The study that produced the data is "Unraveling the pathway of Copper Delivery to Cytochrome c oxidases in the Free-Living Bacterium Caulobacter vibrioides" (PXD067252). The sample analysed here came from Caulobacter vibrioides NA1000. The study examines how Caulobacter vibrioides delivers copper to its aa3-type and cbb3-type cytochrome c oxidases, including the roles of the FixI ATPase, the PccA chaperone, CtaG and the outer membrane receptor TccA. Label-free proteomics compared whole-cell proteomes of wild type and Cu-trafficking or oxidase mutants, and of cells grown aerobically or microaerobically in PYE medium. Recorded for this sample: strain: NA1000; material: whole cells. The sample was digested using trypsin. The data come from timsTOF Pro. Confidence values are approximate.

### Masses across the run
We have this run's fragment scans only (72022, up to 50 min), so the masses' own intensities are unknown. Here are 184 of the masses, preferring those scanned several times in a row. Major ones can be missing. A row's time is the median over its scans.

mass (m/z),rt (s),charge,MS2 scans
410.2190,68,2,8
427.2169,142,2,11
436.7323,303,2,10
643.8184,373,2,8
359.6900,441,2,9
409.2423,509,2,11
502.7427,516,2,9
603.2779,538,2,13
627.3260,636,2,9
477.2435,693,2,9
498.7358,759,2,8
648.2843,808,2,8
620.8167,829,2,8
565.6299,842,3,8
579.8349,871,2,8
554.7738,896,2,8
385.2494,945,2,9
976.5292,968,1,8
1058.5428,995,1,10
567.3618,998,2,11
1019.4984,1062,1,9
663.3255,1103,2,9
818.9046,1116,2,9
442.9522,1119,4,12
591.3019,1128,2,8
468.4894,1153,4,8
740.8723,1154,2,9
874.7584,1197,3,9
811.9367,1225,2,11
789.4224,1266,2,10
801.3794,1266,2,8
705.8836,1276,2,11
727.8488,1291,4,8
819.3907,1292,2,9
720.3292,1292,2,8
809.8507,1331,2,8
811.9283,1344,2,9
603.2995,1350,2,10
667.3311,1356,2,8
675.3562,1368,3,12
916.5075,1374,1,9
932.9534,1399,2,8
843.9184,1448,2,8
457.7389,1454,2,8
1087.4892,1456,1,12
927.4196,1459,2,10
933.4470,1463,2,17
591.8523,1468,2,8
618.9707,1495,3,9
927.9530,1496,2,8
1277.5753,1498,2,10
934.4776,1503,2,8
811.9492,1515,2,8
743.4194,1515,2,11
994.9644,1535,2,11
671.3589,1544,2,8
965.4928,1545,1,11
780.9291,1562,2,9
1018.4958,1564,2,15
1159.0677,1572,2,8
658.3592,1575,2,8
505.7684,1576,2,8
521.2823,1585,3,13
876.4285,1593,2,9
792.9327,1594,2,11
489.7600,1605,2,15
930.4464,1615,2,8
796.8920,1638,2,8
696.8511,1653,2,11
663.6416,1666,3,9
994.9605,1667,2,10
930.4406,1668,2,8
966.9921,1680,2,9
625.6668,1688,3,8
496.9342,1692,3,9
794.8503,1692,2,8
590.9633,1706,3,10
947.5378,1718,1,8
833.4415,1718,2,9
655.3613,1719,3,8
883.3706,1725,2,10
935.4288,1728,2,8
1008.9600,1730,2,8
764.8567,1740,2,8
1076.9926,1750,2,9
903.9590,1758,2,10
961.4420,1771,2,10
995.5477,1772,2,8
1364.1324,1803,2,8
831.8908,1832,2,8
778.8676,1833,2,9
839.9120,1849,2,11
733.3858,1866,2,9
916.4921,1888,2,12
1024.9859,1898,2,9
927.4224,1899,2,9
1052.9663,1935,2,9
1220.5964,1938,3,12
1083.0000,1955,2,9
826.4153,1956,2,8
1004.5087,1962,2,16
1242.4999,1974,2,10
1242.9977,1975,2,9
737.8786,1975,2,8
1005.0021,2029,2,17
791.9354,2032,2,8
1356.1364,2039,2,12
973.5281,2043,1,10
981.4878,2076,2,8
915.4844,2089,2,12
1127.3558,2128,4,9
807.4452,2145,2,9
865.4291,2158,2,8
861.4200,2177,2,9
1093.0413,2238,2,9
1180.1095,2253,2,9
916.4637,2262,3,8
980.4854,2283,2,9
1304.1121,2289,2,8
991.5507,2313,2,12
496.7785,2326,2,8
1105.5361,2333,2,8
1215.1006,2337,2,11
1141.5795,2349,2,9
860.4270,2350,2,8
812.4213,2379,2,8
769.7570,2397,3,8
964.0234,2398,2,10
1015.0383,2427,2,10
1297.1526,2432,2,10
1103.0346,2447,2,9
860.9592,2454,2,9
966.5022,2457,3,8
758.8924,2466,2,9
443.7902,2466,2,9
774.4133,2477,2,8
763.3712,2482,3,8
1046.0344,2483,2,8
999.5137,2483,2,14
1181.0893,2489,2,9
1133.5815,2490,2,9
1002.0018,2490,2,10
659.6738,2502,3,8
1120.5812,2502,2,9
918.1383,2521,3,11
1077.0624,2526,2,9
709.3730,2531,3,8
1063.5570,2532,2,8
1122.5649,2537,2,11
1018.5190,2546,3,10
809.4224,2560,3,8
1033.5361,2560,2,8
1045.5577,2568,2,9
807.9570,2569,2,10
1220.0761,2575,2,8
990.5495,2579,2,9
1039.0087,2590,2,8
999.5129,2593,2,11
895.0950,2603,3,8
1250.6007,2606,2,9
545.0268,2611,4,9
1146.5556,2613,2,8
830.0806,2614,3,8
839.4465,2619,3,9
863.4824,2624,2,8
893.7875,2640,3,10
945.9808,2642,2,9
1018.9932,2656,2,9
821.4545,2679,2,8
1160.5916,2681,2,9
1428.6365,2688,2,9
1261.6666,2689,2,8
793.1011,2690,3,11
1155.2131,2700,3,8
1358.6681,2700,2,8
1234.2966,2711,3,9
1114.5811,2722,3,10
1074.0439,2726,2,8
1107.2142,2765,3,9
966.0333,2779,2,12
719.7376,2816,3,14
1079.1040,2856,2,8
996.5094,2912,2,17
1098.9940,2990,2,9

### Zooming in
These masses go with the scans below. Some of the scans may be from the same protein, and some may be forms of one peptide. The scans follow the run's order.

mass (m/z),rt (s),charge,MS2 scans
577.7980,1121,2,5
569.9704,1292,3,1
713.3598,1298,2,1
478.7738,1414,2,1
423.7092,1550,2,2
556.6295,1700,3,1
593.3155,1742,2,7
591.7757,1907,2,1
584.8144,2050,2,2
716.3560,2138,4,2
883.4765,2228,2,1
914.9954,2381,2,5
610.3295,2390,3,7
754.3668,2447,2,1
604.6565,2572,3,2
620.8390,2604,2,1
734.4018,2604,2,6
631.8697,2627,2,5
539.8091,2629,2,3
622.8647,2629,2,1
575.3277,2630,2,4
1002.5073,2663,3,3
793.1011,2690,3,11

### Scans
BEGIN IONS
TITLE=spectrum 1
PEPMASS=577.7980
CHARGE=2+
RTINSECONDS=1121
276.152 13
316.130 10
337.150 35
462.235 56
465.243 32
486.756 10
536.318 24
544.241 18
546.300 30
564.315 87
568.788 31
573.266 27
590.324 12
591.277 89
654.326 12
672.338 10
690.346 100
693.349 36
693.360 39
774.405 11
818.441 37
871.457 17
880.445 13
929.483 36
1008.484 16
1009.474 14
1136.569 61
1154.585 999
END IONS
Peak labels: [(276.152, "y2"), (337.150, "b3"), (462.235, "y3"), (465.243, "b4"), (536.318, "a5"), (544.241, "int(VEWE)"), (546.300, "b5-18"), (564.315, "b5"), (568.788, "prec-18(2+)"), (573.266, "y4-18"), (591.277, "y4"), (672.338, "y5-18"), (690.346, "y5"), (693.360, "b6"), (818.441, "y6"), (1008.484, "b8"), (1154.585, "prec")]
Candidate: (pyro)-EPQKVEWEK - 0.70

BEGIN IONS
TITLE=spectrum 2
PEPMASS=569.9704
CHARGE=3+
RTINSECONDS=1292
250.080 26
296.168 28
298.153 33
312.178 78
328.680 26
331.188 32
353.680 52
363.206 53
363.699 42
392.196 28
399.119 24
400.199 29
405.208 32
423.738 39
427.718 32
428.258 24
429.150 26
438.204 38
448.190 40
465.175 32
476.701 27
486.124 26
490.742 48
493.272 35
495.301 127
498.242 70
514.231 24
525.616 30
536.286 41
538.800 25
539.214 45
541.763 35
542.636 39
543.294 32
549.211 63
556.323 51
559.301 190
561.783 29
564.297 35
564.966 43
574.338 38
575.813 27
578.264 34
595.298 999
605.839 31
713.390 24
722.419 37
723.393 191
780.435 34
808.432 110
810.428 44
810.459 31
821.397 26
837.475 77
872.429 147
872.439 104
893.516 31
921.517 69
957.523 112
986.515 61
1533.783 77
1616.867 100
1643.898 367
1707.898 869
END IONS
Peak labels: [(298.153, "y5(2+)"), (312.178, "y2"), (328.680, "b6(2+)"), (353.680, "y6-17(2+)"), (427.718, "b8-18(2+)"), (495.301, "b5-64"), (498.242, "y4"), (559.301, "b5"), (564.297, "prec-17(3+)"), (578.264, "y5-17"), (595.298, "y5"), (605.839, "b11(2+)"), (723.393, "y6"), (808.432, "b8-64"), (872.429, "b8"), (921.517, "b9-64"), (1533.783, "b14"), (1707.898, "prec")]
Candidate: M(ox)RVGVPSEIKPGEHR - 0.99

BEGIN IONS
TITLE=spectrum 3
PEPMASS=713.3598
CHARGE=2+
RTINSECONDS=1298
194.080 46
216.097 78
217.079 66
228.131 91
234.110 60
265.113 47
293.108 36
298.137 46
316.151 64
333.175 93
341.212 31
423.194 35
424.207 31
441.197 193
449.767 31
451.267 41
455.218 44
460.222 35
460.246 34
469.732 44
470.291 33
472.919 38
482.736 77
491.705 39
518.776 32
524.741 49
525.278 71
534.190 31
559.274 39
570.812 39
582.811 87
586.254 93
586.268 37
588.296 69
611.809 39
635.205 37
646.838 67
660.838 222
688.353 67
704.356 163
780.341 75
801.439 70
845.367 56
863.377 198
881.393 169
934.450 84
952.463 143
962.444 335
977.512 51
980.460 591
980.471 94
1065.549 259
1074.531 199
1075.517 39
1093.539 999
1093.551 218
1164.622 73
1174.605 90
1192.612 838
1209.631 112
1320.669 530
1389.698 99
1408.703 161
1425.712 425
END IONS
Peak labels: [(216.097, "y2-18"), (217.079, "y2-17"), (234.110, "y2"), (265.113, "a2"), (293.108, "b2"), (316.151, "y3-17"), (333.175, "y3"), (441.197, "b8(2+)"), (451.267, "int(HTVI)"), (586.268, "b5"), (660.838, "b12(2+)"), (704.356, "prec-18(2+)"), (780.341, "b7"), (863.377, "b8-18"), (881.393, "b8"), (952.463, "a9"), (962.444, "b9-18"), (977.512, "y9"), (980.460, "b9"), (1065.549, "a10"), (1075.517, "b10-18"), (1093.539, "b10"), (1164.622, "a11"), (1174.605, "b11-18"), (1192.612, "b11"), (1320.669, "b12"), (1425.712, "prec")]
Candidate: EYVGHGHTVIVQS - 0.99

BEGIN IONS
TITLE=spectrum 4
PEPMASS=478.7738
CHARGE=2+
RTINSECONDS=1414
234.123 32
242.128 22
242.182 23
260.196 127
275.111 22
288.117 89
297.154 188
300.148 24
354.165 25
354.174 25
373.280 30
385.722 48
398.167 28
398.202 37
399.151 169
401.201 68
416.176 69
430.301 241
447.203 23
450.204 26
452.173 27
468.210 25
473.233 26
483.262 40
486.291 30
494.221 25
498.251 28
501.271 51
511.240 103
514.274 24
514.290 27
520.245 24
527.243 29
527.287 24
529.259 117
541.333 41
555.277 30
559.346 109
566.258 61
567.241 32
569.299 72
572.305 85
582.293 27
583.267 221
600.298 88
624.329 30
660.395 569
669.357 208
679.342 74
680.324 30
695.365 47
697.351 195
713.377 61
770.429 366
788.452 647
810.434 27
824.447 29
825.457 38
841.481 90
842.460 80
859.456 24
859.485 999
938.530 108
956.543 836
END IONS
Peak labels: [(260.196, "y2"), (288.117, "int(TEG)"), (297.154, "b3"), (373.280, "y3"), (385.722, "y7-18(2+)"), (398.202, "b4"), (401.201, "int(TEGL)"), (416.176, "int(QTEG)"), (430.301, "y4"), (527.243, "b5"), (541.333, "y5-18"), (559.346, "y5"), (566.258, "b6-18"), (567.241, "b6-17"), (660.395, "y6"), (669.357, "a7"), (679.342, "b7-18"), (680.324, "b7-17"), (697.351, "b7"), (770.429, "y7-18"), (788.452, "y7"), (810.434, "b8"), (841.481, "y8-18"), (842.460, "y8-17"), (859.485, "y8"), (956.543, "prec")]
Candidate: PAQTEGLLK - 0.99

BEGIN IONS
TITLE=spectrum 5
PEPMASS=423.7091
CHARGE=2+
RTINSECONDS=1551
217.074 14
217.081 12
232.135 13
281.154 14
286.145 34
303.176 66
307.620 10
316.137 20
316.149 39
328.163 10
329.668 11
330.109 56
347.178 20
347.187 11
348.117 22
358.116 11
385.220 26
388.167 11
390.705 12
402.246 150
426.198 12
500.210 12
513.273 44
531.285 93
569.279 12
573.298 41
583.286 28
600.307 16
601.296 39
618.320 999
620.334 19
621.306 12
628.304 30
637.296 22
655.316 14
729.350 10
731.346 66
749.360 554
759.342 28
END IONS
Peak labels: [(217.081, "int(SE)"), (303.176, "y3"), (316.137, "b3"), (316.149, "int(SEV)"), (385.220, "y4-17"), (402.246, "y4"), (513.273, "y5-18"), (531.285, "y5"), (600.307, "y6-18"), (601.296, "y6-17"), (618.320, "y6"), (731.346, "y7-18"), (749.360, "y7")]
Candidate: PMSEVAGR - 0.99

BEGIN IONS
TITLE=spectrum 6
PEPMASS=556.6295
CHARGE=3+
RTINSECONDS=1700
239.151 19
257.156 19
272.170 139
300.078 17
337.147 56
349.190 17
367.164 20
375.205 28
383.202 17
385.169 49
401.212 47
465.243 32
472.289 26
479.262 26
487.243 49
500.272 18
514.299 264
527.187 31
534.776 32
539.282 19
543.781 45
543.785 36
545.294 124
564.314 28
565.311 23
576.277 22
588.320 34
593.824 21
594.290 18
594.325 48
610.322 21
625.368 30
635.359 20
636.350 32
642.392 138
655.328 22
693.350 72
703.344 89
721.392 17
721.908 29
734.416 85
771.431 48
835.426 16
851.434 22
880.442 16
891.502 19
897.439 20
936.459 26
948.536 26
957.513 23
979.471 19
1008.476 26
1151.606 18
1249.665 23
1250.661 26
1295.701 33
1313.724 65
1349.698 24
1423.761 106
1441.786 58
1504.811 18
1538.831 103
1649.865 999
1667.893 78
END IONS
Peak labels: [(272.170, "y2"), (337.147, "b3-18"), (383.202, "y3-18"), (401.212, "y3"), (465.243, "b4-18"), (479.262, "y7(2+)"), (500.272, "int(EKLE)"), (514.299, "y4"), (534.776, "y8-18(2+)"), (543.781, "y8(2+)"), (564.314, "b5-18"), (625.368, "y5-17"), (642.392, "y5"), (693.350, "b6-18"), (721.392, "y11(2+)"), (771.431, "y6"), (897.439, "b7"), (957.513, "y7"), (1008.476, "b8-18"), (1249.665, "b10-18"), (1250.661, "b10-17"), (1295.701, "y10-18"), (1313.724, "y10"), (1423.761, "y11-18"), (1441.786, "y11"), (1538.831, "y12")]
Candidate: EPQKVEWEKLEPR - 0.99

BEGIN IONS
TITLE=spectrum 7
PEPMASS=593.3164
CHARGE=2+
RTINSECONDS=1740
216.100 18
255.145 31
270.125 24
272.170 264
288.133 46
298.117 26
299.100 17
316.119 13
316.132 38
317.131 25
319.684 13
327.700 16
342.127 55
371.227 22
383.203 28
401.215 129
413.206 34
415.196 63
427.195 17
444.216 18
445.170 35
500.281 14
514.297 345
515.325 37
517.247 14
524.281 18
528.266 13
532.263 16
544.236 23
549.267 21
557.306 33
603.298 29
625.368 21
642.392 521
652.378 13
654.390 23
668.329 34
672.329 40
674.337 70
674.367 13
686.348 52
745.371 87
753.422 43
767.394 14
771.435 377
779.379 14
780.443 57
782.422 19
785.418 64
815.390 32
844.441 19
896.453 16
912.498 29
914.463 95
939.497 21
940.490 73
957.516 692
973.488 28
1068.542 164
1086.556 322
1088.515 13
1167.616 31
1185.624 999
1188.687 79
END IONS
Relative to scan 6, the neutral mass is about 482.25 Da lighter. Recurring here: that scan's y2, y3, y4, y5, y6 and y7. Shifted by that mass: that scan's b7 to 415.196 (b3 here).
Peak labels: [(255.145, "y2-17"), (272.170, "y2"), (371.227, "int(EKL)"), (383.203, "y3-18"), (401.215, "y3"), (415.196, "b3"), (445.170, "int(EWE)"), (514.297, "y4"), (544.236, "b4"), (557.306, "int(WEKL)"), (625.368, "y5-17"), (642.392, "y5"), (672.329, "b5"), (753.422, "y6-18"), (771.435, "y6"), (785.418, "b6"), (896.453, "b7-18"), (914.463, "b7"), (939.497, "y7-18"), (940.490, "y7-17"), (957.516, "y7"), (1068.542, "y8-18"), (1086.556, "y8"), (1185.624, "prec")]
Candidate: VEWEKLEPR - 0.99

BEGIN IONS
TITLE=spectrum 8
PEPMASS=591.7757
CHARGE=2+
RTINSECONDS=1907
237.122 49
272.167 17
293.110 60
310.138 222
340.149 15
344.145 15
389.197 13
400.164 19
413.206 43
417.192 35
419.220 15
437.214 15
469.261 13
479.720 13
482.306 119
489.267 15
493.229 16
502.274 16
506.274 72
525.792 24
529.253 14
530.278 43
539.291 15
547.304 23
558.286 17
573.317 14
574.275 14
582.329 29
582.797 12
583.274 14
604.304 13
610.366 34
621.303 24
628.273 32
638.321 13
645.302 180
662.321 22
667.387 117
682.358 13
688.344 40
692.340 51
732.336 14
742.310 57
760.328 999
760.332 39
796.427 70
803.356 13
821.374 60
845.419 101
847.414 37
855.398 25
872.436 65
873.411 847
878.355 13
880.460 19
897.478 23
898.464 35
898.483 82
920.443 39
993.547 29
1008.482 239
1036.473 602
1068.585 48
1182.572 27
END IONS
Peak labels: [(293.110, "y2-17"), (310.138, "y2"), (344.145, "int(LDD)"), (389.197, "a3"), (400.164, "b3-17"), (417.192, "b3"), (437.214, "b7(2+)"), (530.278, "b4"), (628.273, "b5-17"), (645.302, "b5"), (732.336, "a6"), (742.310, "b6-18"), (760.328, "b6"), (845.419, "a7"), (855.398, "b7-18"), (873.411, "b7"), (1008.482, "a8"), (1036.473, "b8")]
Candidate: MRELDDLYQ - 0.99

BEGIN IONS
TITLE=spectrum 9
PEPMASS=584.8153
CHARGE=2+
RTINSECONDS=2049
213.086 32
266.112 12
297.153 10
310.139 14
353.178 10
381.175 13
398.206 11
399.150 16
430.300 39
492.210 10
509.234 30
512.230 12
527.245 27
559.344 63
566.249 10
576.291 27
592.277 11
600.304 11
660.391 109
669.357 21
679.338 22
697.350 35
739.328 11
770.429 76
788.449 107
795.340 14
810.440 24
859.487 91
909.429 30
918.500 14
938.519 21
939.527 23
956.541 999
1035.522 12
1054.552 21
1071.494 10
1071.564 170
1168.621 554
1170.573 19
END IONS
Relative to scan 4, this peptide measures about 212.08 Da heavier. Shared peaks include that scan's y4, y5, y6, y7 and y8. Shifted by that mass: that scan's b3 to 509.234 (b5 here), b5 to 739.328 (b7 here), b7 to 909.429 (b9 here).
Peak labels: [(213.086, "b2"), (297.153, "int(PAQ)"), (310.139, "b3"), (353.178, "a4"), (381.175, "b4"), (430.300, "y4"), (492.210, "b5-17"), (509.234, "b5"), (527.245, "int(PAQTE)"), (559.344, "y5"), (660.391, "y6"), (739.328, "b7"), (788.449, "y7"), (859.487, "y8"), (909.429, "b9"), (938.519, "y9-18"), (939.527, "y9-18 13C"), (956.541, "y9"), (1071.564, "y10"), (1168.621, "prec")]
Candidate: PDPAQTEGLLK - 0.99

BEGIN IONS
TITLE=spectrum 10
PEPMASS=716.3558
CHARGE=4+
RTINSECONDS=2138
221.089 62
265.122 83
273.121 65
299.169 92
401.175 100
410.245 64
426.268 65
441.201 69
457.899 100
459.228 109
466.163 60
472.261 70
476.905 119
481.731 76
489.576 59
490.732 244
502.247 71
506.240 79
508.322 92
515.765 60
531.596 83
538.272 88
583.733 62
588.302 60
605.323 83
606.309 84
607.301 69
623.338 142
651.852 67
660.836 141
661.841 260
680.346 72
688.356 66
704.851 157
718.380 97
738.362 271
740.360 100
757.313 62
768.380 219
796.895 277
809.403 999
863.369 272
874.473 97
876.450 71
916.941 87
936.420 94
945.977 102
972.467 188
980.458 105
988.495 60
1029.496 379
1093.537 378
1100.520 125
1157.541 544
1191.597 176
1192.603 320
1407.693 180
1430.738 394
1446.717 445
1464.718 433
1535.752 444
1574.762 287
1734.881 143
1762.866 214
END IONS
Against scan 3, this peptide measures about 1436.69 Da heavier. The peaks in common include scan 3's b8(2+), b9, b10, b11 and b12(2+).
Peak labels: [(221.089, "int(GY)"), (265.122, "a2"), (299.169, "int(GAGL)"), (441.201, "b8(2+)"), (481.731, "b9-18(2+)"), (490.732, "b9(2+)"), (506.240, "y9-18(2+)"), (531.596, "b16(3+)"), (538.272, "b10-18(2+)"), (588.302, "b18(3+)"), (605.323, "y5-18"), (606.309, "y5-17"), (623.338, "y5"), (660.836, "b12(2+)"), (738.362, "y6"), (768.380, "b15(2+)"), (796.895, "b16(2+)"), (809.403, "y7"), (863.369, "b8-18"), (945.977, "b20(2+)"), (972.467, "y8"), (980.458, "b9"), (1029.496, "y9"), (1093.537, "b10"), (1100.520, "y10"), (1157.541, "y11"), (1192.603, "b11"), (1407.693, "b13"), (1446.717, "b14-18"), (1464.718, "b14"), (1535.752, "b15"), (1574.762, "b16-18"), (1734.881, "a18"), (1762.866, "b18")]
Candidate: EYVGHGHTVIVQSGAGLGAGYADDVYVK - 0.99

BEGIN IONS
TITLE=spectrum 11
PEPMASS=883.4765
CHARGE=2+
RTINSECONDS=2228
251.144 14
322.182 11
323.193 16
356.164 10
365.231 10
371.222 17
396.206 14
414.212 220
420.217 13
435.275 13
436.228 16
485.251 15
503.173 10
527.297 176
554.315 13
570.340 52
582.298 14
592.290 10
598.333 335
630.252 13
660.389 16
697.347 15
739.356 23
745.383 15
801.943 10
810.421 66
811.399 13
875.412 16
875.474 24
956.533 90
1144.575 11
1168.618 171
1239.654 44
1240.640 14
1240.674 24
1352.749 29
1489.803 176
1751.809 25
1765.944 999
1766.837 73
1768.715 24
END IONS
Relative to scan 9, the neutral mass is about 597.32 Da heavier. Shared peaks include scan 9's y6 and y9. Shifted by that mass: scan 9's b2 to 810.421 (b7 here).
Peak labels: [(396.206, "b3-18"), (414.212, "b3"), (527.297, "b4"), (570.340, "a5"), (598.333, "b5"), (660.389, "y6"), (697.347, "b13(2+)"), (801.943, "y15(2+)"), (810.421, "b7"), (956.533, "y9"), (1168.618, "y11"), (1239.654, "y12"), (1352.749, "y13"), (1489.803, "y14"), (1765.944, "prec")]
Candidate: YLHLAPDPAQTEGLLK - 0.99

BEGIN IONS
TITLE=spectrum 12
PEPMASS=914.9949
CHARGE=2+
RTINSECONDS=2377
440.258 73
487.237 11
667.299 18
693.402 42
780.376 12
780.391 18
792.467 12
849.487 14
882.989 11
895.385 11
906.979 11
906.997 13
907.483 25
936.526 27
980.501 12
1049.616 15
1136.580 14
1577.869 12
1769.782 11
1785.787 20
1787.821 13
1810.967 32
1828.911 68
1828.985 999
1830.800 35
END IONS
Peak labels: [(440.258, "y4"), (667.299, "b7"), (693.402, "y7"), (780.376, "b8"), (792.467, "y8"), (849.487, "y9"), (936.526, "y10"), (980.501, "b10"), (1049.616, "y11"), (1136.580, "b12"), (1577.869, "y17")]
Candidate: HNGGMGLLLSGVPGVPPAR - 0.90

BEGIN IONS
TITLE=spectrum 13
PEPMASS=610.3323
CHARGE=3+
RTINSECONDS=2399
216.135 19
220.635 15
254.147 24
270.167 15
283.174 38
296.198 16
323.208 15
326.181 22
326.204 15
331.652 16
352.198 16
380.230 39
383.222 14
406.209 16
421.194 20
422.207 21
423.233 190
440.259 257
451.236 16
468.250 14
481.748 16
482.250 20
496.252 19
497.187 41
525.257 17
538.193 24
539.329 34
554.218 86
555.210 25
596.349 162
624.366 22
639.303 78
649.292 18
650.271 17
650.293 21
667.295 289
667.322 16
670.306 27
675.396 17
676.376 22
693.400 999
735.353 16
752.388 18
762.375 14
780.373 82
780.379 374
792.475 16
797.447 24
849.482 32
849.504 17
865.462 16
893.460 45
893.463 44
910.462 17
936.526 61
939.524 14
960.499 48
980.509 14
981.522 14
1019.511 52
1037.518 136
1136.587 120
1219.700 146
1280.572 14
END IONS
The same neutral mass as scan 12, at another charge and at about the same time. Shared peaks include that scan's b8, b10, b12, y4, y7, y8, y9 and y10.
Peak labels: [(220.635, "y4(2+)"), (270.167, "y5(2+)"), (326.181, "y3-17"), (423.233, "y4-17"), (440.259, "y4"), (481.748, "b10-18(2+)"), (497.187, "b5"), (539.329, "y5"), (554.218, "b6"), (596.349, "y6"), (639.303, "a7"), (649.292, "b7-18"), (650.271, "b7-17"), (667.295, "b7"), (676.376, "y7-17"), (693.400, "y7"), (752.388, "a8"), (762.375, "b8-18"), (780.379, "b8"), (792.475, "y8"), (849.504, "y9"), (893.463, "b9"), (936.526, "y10"), (980.509, "b10"), (1019.511, "b11-18"), (1037.518, "b11"), (1136.587, "b12")]
Candidate: HNGGMGLLLSGVPGVPPAR - 0.99

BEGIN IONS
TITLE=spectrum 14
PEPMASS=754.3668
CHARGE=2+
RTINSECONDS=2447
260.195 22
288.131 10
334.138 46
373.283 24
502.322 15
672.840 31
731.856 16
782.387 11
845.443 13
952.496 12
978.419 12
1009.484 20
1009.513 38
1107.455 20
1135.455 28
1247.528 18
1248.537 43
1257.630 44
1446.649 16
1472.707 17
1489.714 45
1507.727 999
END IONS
Peak labels: [(260.195, "y2"), (334.138, "b3-18"), (373.283, "y3"), (502.322, "y4"), (672.840, "y12(2+)"), (782.387, "y6"), (952.496, "y8"), (1009.513, "y9"), (1107.455, "a10"), (1135.455, "b10"), (1248.537, "b11"), (1257.630, "y11"), (1507.727, "prec")]
Candidate: YSTFGAVEEEILK + a sodium ion in place of a proton (+21.982 Da) (site open) - 0.90

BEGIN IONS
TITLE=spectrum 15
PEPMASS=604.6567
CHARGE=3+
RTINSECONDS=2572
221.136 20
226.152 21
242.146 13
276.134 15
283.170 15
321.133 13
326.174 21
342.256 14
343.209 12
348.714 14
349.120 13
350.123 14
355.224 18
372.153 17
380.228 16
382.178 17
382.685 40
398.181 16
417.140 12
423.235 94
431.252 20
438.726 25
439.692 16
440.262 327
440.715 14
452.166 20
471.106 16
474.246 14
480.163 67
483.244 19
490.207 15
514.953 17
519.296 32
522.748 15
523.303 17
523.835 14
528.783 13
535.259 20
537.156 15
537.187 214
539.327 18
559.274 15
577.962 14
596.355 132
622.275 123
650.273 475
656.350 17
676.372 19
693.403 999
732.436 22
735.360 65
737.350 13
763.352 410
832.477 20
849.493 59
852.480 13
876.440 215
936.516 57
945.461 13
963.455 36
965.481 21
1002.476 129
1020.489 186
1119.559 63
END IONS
Against scan 13, this peptide measures about 17.03 Da lighter. The peaks in common include that scan's y4, y5, y6, y7, y9 and y10. Moved by the same mass: that scan's b5 to 480.163, b6 to 537.187, b7 to 650.273, b8 to 763.352, b9 to 876.440.
Peak labels: [(321.133, "a4"), (343.209, "y3"), (349.120, "b4"), (382.178, "b8(2+)"), (423.235, "y4-17"), (438.726, "b9(2+)"), (440.262, "y4"), (480.163, "b5"), (537.187, "b6"), (539.327, "y5"), (596.355, "y6"), (622.275, "a7"), (650.273, "b7"), (676.372, "y7-17"), (693.403, "y7"), (732.436, "y15(2+)"), (735.360, "a8"), (763.352, "b8"), (832.477, "y9-17"), (849.493, "y9"), (876.440, "b9"), (936.516, "y10"), (945.461, "b10-18"), (963.455, "b10"), (1002.476, "b11-18"), (1020.489, "b11"), (1119.559, "b12")]
Candidate: HN(-nh3)GGMGLLLSGVPGVPPAR - 0.70

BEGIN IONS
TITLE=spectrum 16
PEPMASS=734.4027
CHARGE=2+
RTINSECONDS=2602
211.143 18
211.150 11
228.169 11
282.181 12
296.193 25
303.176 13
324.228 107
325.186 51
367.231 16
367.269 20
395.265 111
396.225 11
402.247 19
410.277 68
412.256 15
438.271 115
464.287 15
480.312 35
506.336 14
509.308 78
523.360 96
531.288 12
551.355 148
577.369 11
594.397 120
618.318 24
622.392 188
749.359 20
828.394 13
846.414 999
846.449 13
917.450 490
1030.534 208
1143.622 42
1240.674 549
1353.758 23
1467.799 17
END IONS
Compared with scan 5, this peptide measures about 621.39 Da heavier. Recurring here: scan 5's y3, y4, y5, y6 and y7.
Peak labels: [(211.143, "int(LP)"), (282.181, "int(LAP)"), (303.176, "y3"), (324.228, "int(LPL)"), (325.186, "b4"), (395.265, "int(PLLA)"), (402.247, "y4"), (410.277, "a5"), (438.271, "b5"), (523.360, "a6"), (531.288, "y5"), (551.355, "b6"), (594.397, "a7"), (618.318, "y6"), (622.392, "b7"), (749.359, "y7"), (846.414, "y8"), (917.450, "y9"), (1030.534, "y10"), (1143.622, "y11"), (1240.674, "y12"), (1353.758, "y13"), (1467.799, "prec")]
Candidate: GGLPLLAPMSEVAGR - 0.99

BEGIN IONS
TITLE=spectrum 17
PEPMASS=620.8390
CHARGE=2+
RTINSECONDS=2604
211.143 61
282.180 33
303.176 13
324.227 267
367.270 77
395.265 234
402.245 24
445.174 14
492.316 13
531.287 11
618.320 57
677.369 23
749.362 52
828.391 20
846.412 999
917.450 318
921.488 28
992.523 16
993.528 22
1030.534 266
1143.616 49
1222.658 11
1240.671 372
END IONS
Relative to scan 16, the neutral mass is about 227.13 Da lighter. Recurring here: that scan's y4, y5, y6, y7, y8, y9, y10 and y11. Moved by the same mass: scan 16's b5 to 211.143 (b2 here), b6 to 324.227 (b3 here), b7 to 395.265 (b4 here).
Peak labels: [(211.143, "b2"), (282.180, "int(LAP)"), (303.176, "y3"), (324.227, "b3"), (367.270, "a4"), (395.265, "b4"), (402.245, "y4"), (445.174, "int(PMSE)"), (492.316, "b5"), (531.287, "y5"), (618.320, "y6"), (749.362, "y7"), (846.412, "y8"), (917.450, "y9"), (1030.534, "y10"), (1143.616, "y11"), (1240.671, "prec")]
Candidate: PLLAPMSEVAGR - 0.99

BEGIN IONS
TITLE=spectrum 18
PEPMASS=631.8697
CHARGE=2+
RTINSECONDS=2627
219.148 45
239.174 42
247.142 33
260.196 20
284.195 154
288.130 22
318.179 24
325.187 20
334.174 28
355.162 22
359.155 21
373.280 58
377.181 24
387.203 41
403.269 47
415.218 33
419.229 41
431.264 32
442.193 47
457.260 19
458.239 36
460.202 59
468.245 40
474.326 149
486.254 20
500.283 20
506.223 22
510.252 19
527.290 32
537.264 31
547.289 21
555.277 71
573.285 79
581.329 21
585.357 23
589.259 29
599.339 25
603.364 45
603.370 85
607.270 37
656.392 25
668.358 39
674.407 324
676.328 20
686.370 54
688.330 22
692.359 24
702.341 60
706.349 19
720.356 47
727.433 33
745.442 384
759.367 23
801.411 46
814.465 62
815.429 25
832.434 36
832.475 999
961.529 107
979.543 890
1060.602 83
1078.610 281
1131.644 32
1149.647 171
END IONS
Peak labels: [(219.148, "int(VF-28)"), (247.142, "int(VF)"), (260.196, "y2"), (284.195, "b3"), (318.179, "int(AVF)"), (334.174, "int(VFS)"), (359.155, "int(SAAE)"), (373.280, "y3"), (377.181, "int(FSAA)"), (403.269, "a4"), (415.218, "int(AETL)"), (431.264, "b4"), (474.326, "y4"), (500.283, "b5-18"), (585.357, "y5-18"), (603.370, "y5"), (656.392, "y6-18"), (674.407, "y6"), (727.433, "y7-18"), (745.442, "y7"), (814.465, "y8-18"), (832.475, "y8"), (961.529, "y9-18"), (979.543, "y9"), (1060.602, "y10-18"), (1078.610, "y10"), (1131.644, "y11-18"), (1149.647, "y11")]
Candidate: IAVFSAAETLLK - 0.99

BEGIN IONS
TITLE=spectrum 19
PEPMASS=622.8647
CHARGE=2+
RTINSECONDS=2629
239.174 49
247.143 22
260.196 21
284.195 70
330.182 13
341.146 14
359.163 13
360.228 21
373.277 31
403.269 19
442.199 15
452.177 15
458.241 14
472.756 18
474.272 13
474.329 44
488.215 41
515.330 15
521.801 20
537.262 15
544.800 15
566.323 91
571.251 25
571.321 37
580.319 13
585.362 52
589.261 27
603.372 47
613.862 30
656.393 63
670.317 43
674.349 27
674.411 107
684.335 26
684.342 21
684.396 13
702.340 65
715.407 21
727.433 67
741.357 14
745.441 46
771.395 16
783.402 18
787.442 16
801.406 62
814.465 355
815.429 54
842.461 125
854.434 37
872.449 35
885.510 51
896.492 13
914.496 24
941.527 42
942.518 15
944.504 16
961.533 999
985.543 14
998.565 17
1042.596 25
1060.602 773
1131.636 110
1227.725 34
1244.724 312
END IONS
Compared with scan 18, this peptide measures about 18.01 Da lighter. The peaks in common include scan 18's b3, y2, y3, y4, y5, y6 and y7. Moved by the same mass: that scan's y8 to 814.465, y9 to 961.533, y10 to 1060.602, y11 to 1131.636.
Peak labels: [(247.143, "int(VF)"), (260.196, "y2"), (284.195, "b3"), (341.146, "int(S(-h2o)AAE)"), (373.277, "y3"), (472.756, "y9-17(2+)"), (474.329, "y4"), (521.801, "y10-18(2+)"), (566.323, "y11(2+)"), (571.321, "b6"), (585.362, "y5-18"), (603.372, "y5"), (613.862, "prec-18(2+)"), (656.393, "y6-18"), (674.411, "y6"), (727.433, "y7-18"), (745.441, "y7"), (771.395, "b8"), (814.465, "y8"), (854.434, "b9-18"), (872.449, "b9"), (944.504, "y9-17"), (961.533, "y9"), (985.543, "b10"), (1042.596, "y10-18"), (1060.602, "y10"), (1131.636, "y11"), (1244.724, "prec")]
Candidate: IAVFS(-h2o)AAETLLK - 0.85

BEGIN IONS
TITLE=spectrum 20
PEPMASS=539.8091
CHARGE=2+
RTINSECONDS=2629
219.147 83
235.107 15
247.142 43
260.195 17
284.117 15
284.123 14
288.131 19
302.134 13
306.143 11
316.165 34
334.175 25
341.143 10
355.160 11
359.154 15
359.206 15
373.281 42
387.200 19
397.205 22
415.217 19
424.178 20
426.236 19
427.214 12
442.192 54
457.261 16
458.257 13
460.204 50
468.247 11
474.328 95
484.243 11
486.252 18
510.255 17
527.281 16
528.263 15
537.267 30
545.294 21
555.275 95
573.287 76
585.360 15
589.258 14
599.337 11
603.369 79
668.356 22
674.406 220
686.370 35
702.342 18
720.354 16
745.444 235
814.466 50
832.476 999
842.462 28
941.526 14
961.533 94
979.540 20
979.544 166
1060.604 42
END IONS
Relative to scan 18, this peptide measures about 184.12 Da lighter. The peaks in common include scan 18's y2, y3, y4, y5, y6, y7, y8 and y9. Shifted by that mass: scan 18's b4 to 247.142 (b2 here).
Peak labels: [(219.147, "a2"), (235.107, "int(FS)"), (247.142, "b2"), (260.195, "y2"), (284.123, "int(AET-18)"), (288.131, "int(FSA-18)"), (302.134, "int(AET)"), (306.143, "int(FSA)"), (316.165, "b3-18"), (334.175, "b3"), (359.154, "int(SAAE)"), (373.281, "y3"), (387.200, "b4-18"), (415.217, "int(AETL)"), (457.261, "int(ETLL)"), (474.328, "y4"), (585.360, "y5-18"), (603.369, "y5"), (674.406, "y6"), (745.444, "y7"), (814.466, "y8-18"), (832.476, "y8"), (961.533, "y9-18"), (979.544, "y9")]
Candidate: VFSAAETLLK - 0.99

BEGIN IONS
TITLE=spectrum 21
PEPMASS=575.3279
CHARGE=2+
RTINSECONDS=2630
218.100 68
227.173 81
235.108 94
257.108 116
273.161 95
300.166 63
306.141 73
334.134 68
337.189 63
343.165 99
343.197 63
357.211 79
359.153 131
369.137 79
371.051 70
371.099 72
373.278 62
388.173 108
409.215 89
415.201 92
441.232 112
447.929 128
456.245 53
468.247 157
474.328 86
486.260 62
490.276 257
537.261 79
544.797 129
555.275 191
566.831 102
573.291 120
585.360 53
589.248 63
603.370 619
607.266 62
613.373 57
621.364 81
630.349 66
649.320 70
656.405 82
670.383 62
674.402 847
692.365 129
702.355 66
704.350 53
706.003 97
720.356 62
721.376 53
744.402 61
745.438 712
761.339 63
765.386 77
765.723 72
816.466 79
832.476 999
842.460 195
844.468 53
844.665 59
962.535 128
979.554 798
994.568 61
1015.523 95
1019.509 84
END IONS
Compared with scan 20, this peptide measures about 71.04 Da heavier. Recurring here: that scan's y3, y4, y5, y6, y7, y8 and y9.
Peak labels: [(227.173, "int(LL)"), (235.108, "int(FS)"), (300.166, "b3-18"), (359.153, "int(SAAE)"), (373.278, "y3"), (474.328, "y4"), (490.276, "y9(2+)"), (585.360, "y5-18"), (603.370, "y5"), (656.405, "y6-18"), (674.402, "y6"), (745.438, "y7"), (832.476, "y8"), (962.535, "y9-17"), (979.554, "y9")]
Candidate: AVFSAAETLLK - 0.99

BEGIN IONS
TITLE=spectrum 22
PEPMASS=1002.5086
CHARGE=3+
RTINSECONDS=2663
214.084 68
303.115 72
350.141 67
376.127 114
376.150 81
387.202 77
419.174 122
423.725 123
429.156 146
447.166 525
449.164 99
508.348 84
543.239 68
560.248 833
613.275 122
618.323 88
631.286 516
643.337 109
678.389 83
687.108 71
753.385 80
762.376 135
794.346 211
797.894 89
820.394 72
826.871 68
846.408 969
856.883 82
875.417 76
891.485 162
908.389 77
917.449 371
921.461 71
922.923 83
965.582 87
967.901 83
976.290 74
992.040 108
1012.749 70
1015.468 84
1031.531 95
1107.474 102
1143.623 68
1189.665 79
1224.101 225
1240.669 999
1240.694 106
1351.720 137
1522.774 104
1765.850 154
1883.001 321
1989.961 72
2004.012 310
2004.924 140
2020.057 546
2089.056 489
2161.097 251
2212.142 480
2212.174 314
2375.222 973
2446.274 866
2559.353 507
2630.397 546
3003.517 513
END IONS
Against scan 16, the neutral mass is about 1537.71 Da heavier. Recurring here: that scan's y6, y8, y9, y11 and y12. Moved by the same mass: that scan's b6 to 2089.056 (b21 here).
Peak labels: [(376.127, "b4"), (429.156, "b5-18"), (447.166, "b5"), (560.248, "b6"), (613.275, "b7-18"), (618.323, "y6"), (631.286, "b7"), (794.346, "b8"), (826.871, "b17(2+)"), (846.408, "y8"), (891.485, "y18(2+)"), (917.449, "y9"), (1143.623, "y11"), (1240.669, "y12"), (1765.850, "b18"), (1883.001, "y19"), (2089.056, "b21"), (2212.174, "y22"), (2375.222, "y23"), (2446.274, "y24"), (2559.353, "y25"), (2630.397, "y26")]
Candidate: SGC(cam)AAIAYETVTDAKGGLPLLAPMSEVAGR - 0.90

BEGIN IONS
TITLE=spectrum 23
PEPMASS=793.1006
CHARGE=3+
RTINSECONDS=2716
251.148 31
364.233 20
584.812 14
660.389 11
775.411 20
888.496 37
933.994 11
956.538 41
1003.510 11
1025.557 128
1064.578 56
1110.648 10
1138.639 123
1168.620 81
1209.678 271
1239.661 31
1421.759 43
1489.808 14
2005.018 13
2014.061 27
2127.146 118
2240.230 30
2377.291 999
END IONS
Compared with scan 11, this peptide measures about 611.34 Da heavier. Recurring here: scan 11's y6, y9, y11, y12 and y14. Shifted by that mass: scan 11's b3 to 1025.557 (b8 here), b4 to 1138.639 (b9 here), b5 to 1209.678 (b10 here), b7 to 1421.759 (b12 here).
Peak labels: [(251.148, "b2"), (364.233, "b3"), (584.812, "y11(2+)"), (660.389, "y6"), (775.411, "b6"), (888.496, "b7"), (933.994, "y17(2+)"), (956.538, "y9"), (1025.557, "b8"), (1110.648, "a9"), (1138.639, "b9"), (1168.620, "y11"), (1209.678, "b10"), (1239.661, "y12"), (1421.759, "b12"), (1489.808, "y14"), (2005.018, "b18"), (2014.061, "y18"), (2127.146, "y19"), (2240.230, "y20"), (2377.291, "prec")]
Candidate: HILFTYLHLAPDPAQTEGLLK - 0.99

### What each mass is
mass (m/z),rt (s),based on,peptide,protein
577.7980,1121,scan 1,(pyro)-EPQKVEWEK (uncertain),"Alanine dehydrogenase (A0A0H3CC84), if the peptide is right"
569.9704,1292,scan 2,M(ox)RVGVPSEIKPGEHR,Alanine dehydrogenase (A0A0H3CC84)
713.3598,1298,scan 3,EYVGHGHTVIVQS,Alanine dehydrogenase (A0A0H3CC84)
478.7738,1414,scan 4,PAQTEGLLK,Alanine dehydrogenase (A0A0H3CC84)
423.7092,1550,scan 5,PMSEVAGR,Alanine dehydrogenase (A0A0H3CC84)
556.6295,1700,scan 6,EPQKVEWEKLEPR,Alanine dehydrogenase (A0A0H3CC84)
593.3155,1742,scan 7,VEWEKLEPR,Alanine dehydrogenase (A0A0H3CC84)
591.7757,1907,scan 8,MRELDDLYQ,Alanine dehydrogenase (A0A0H3CC84)
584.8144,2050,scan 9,PDPAQTEGLLK,Alanine dehydrogenase (A0A0H3CC84)
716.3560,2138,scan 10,EYVGHGHTVIVQSGAGLGAGYADDVYVK,Alanine dehydrogenase (A0A0H3CC84)
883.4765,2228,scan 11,YLHLAPDPAQTEGLLK,Alanine dehydrogenase (A0A0H3CC84)
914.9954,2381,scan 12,HNGGMGLLLSGVPGVPPAR,Alanine dehydrogenase (A0A0H3CC84)
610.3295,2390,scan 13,HNGGMGLLLSGVPGVPPAR,Alanine dehydrogenase (A0A0H3CC84)
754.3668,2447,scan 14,YSTFGAVEEEILK with a sodium ion in place of a proton (+21.982 Da); the site is not settled,Alanine dehydrogenase (A0A0H3CC84)
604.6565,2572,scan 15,HN(-nh3)GGMGLLLSGVPGVPPAR (uncertain),"Alanine dehydrogenase (A0A0H3CC84), if the peptide is right"
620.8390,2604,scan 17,PLLAPMSEVAGR,Alanine dehydrogenase (A0A0H3CC84)
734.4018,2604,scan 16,GGLPLLAPMSEVAGR,Alanine dehydrogenase (A0A0H3CC84)
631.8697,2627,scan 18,IAVFSAAETLLK,Alanine dehydrogenase (A0A0H3CC84)
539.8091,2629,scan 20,VFSAAETLLK,Alanine dehydrogenase (A0A0H3CC84)
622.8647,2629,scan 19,IAVFS(-h2o)AAETLLK,Alanine dehydrogenase (A0A0H3CC84)
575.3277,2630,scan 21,AVFSAAETLLK,Alanine dehydrogenase (A0A0H3CC84)
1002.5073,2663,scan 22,SGC(cam)AAIAYETVTDAKGGLPLLAPMSEVAGR,Alanine dehydrogenase (A0A0H3CC84)
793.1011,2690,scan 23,HILFTYLHLAPDPAQTEGLLK,Alanine dehydrogenase (A0A0H3CC84)

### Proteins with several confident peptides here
- Scans 2, 3, 4, 5, 6, 7, 8, 9, 10, 11, 12, 13, 14, 16, 17, 18, 19, 20, 21, 22 and 23: 19 peptides of Alanine dehydrogenase (CCNA_03689, A0A0H3CC84). These scans cover residues 1-15, 25-52, 76-170, 204-212 and 219-231 of its 370 residues. Scans 1 and 15 may belong here too.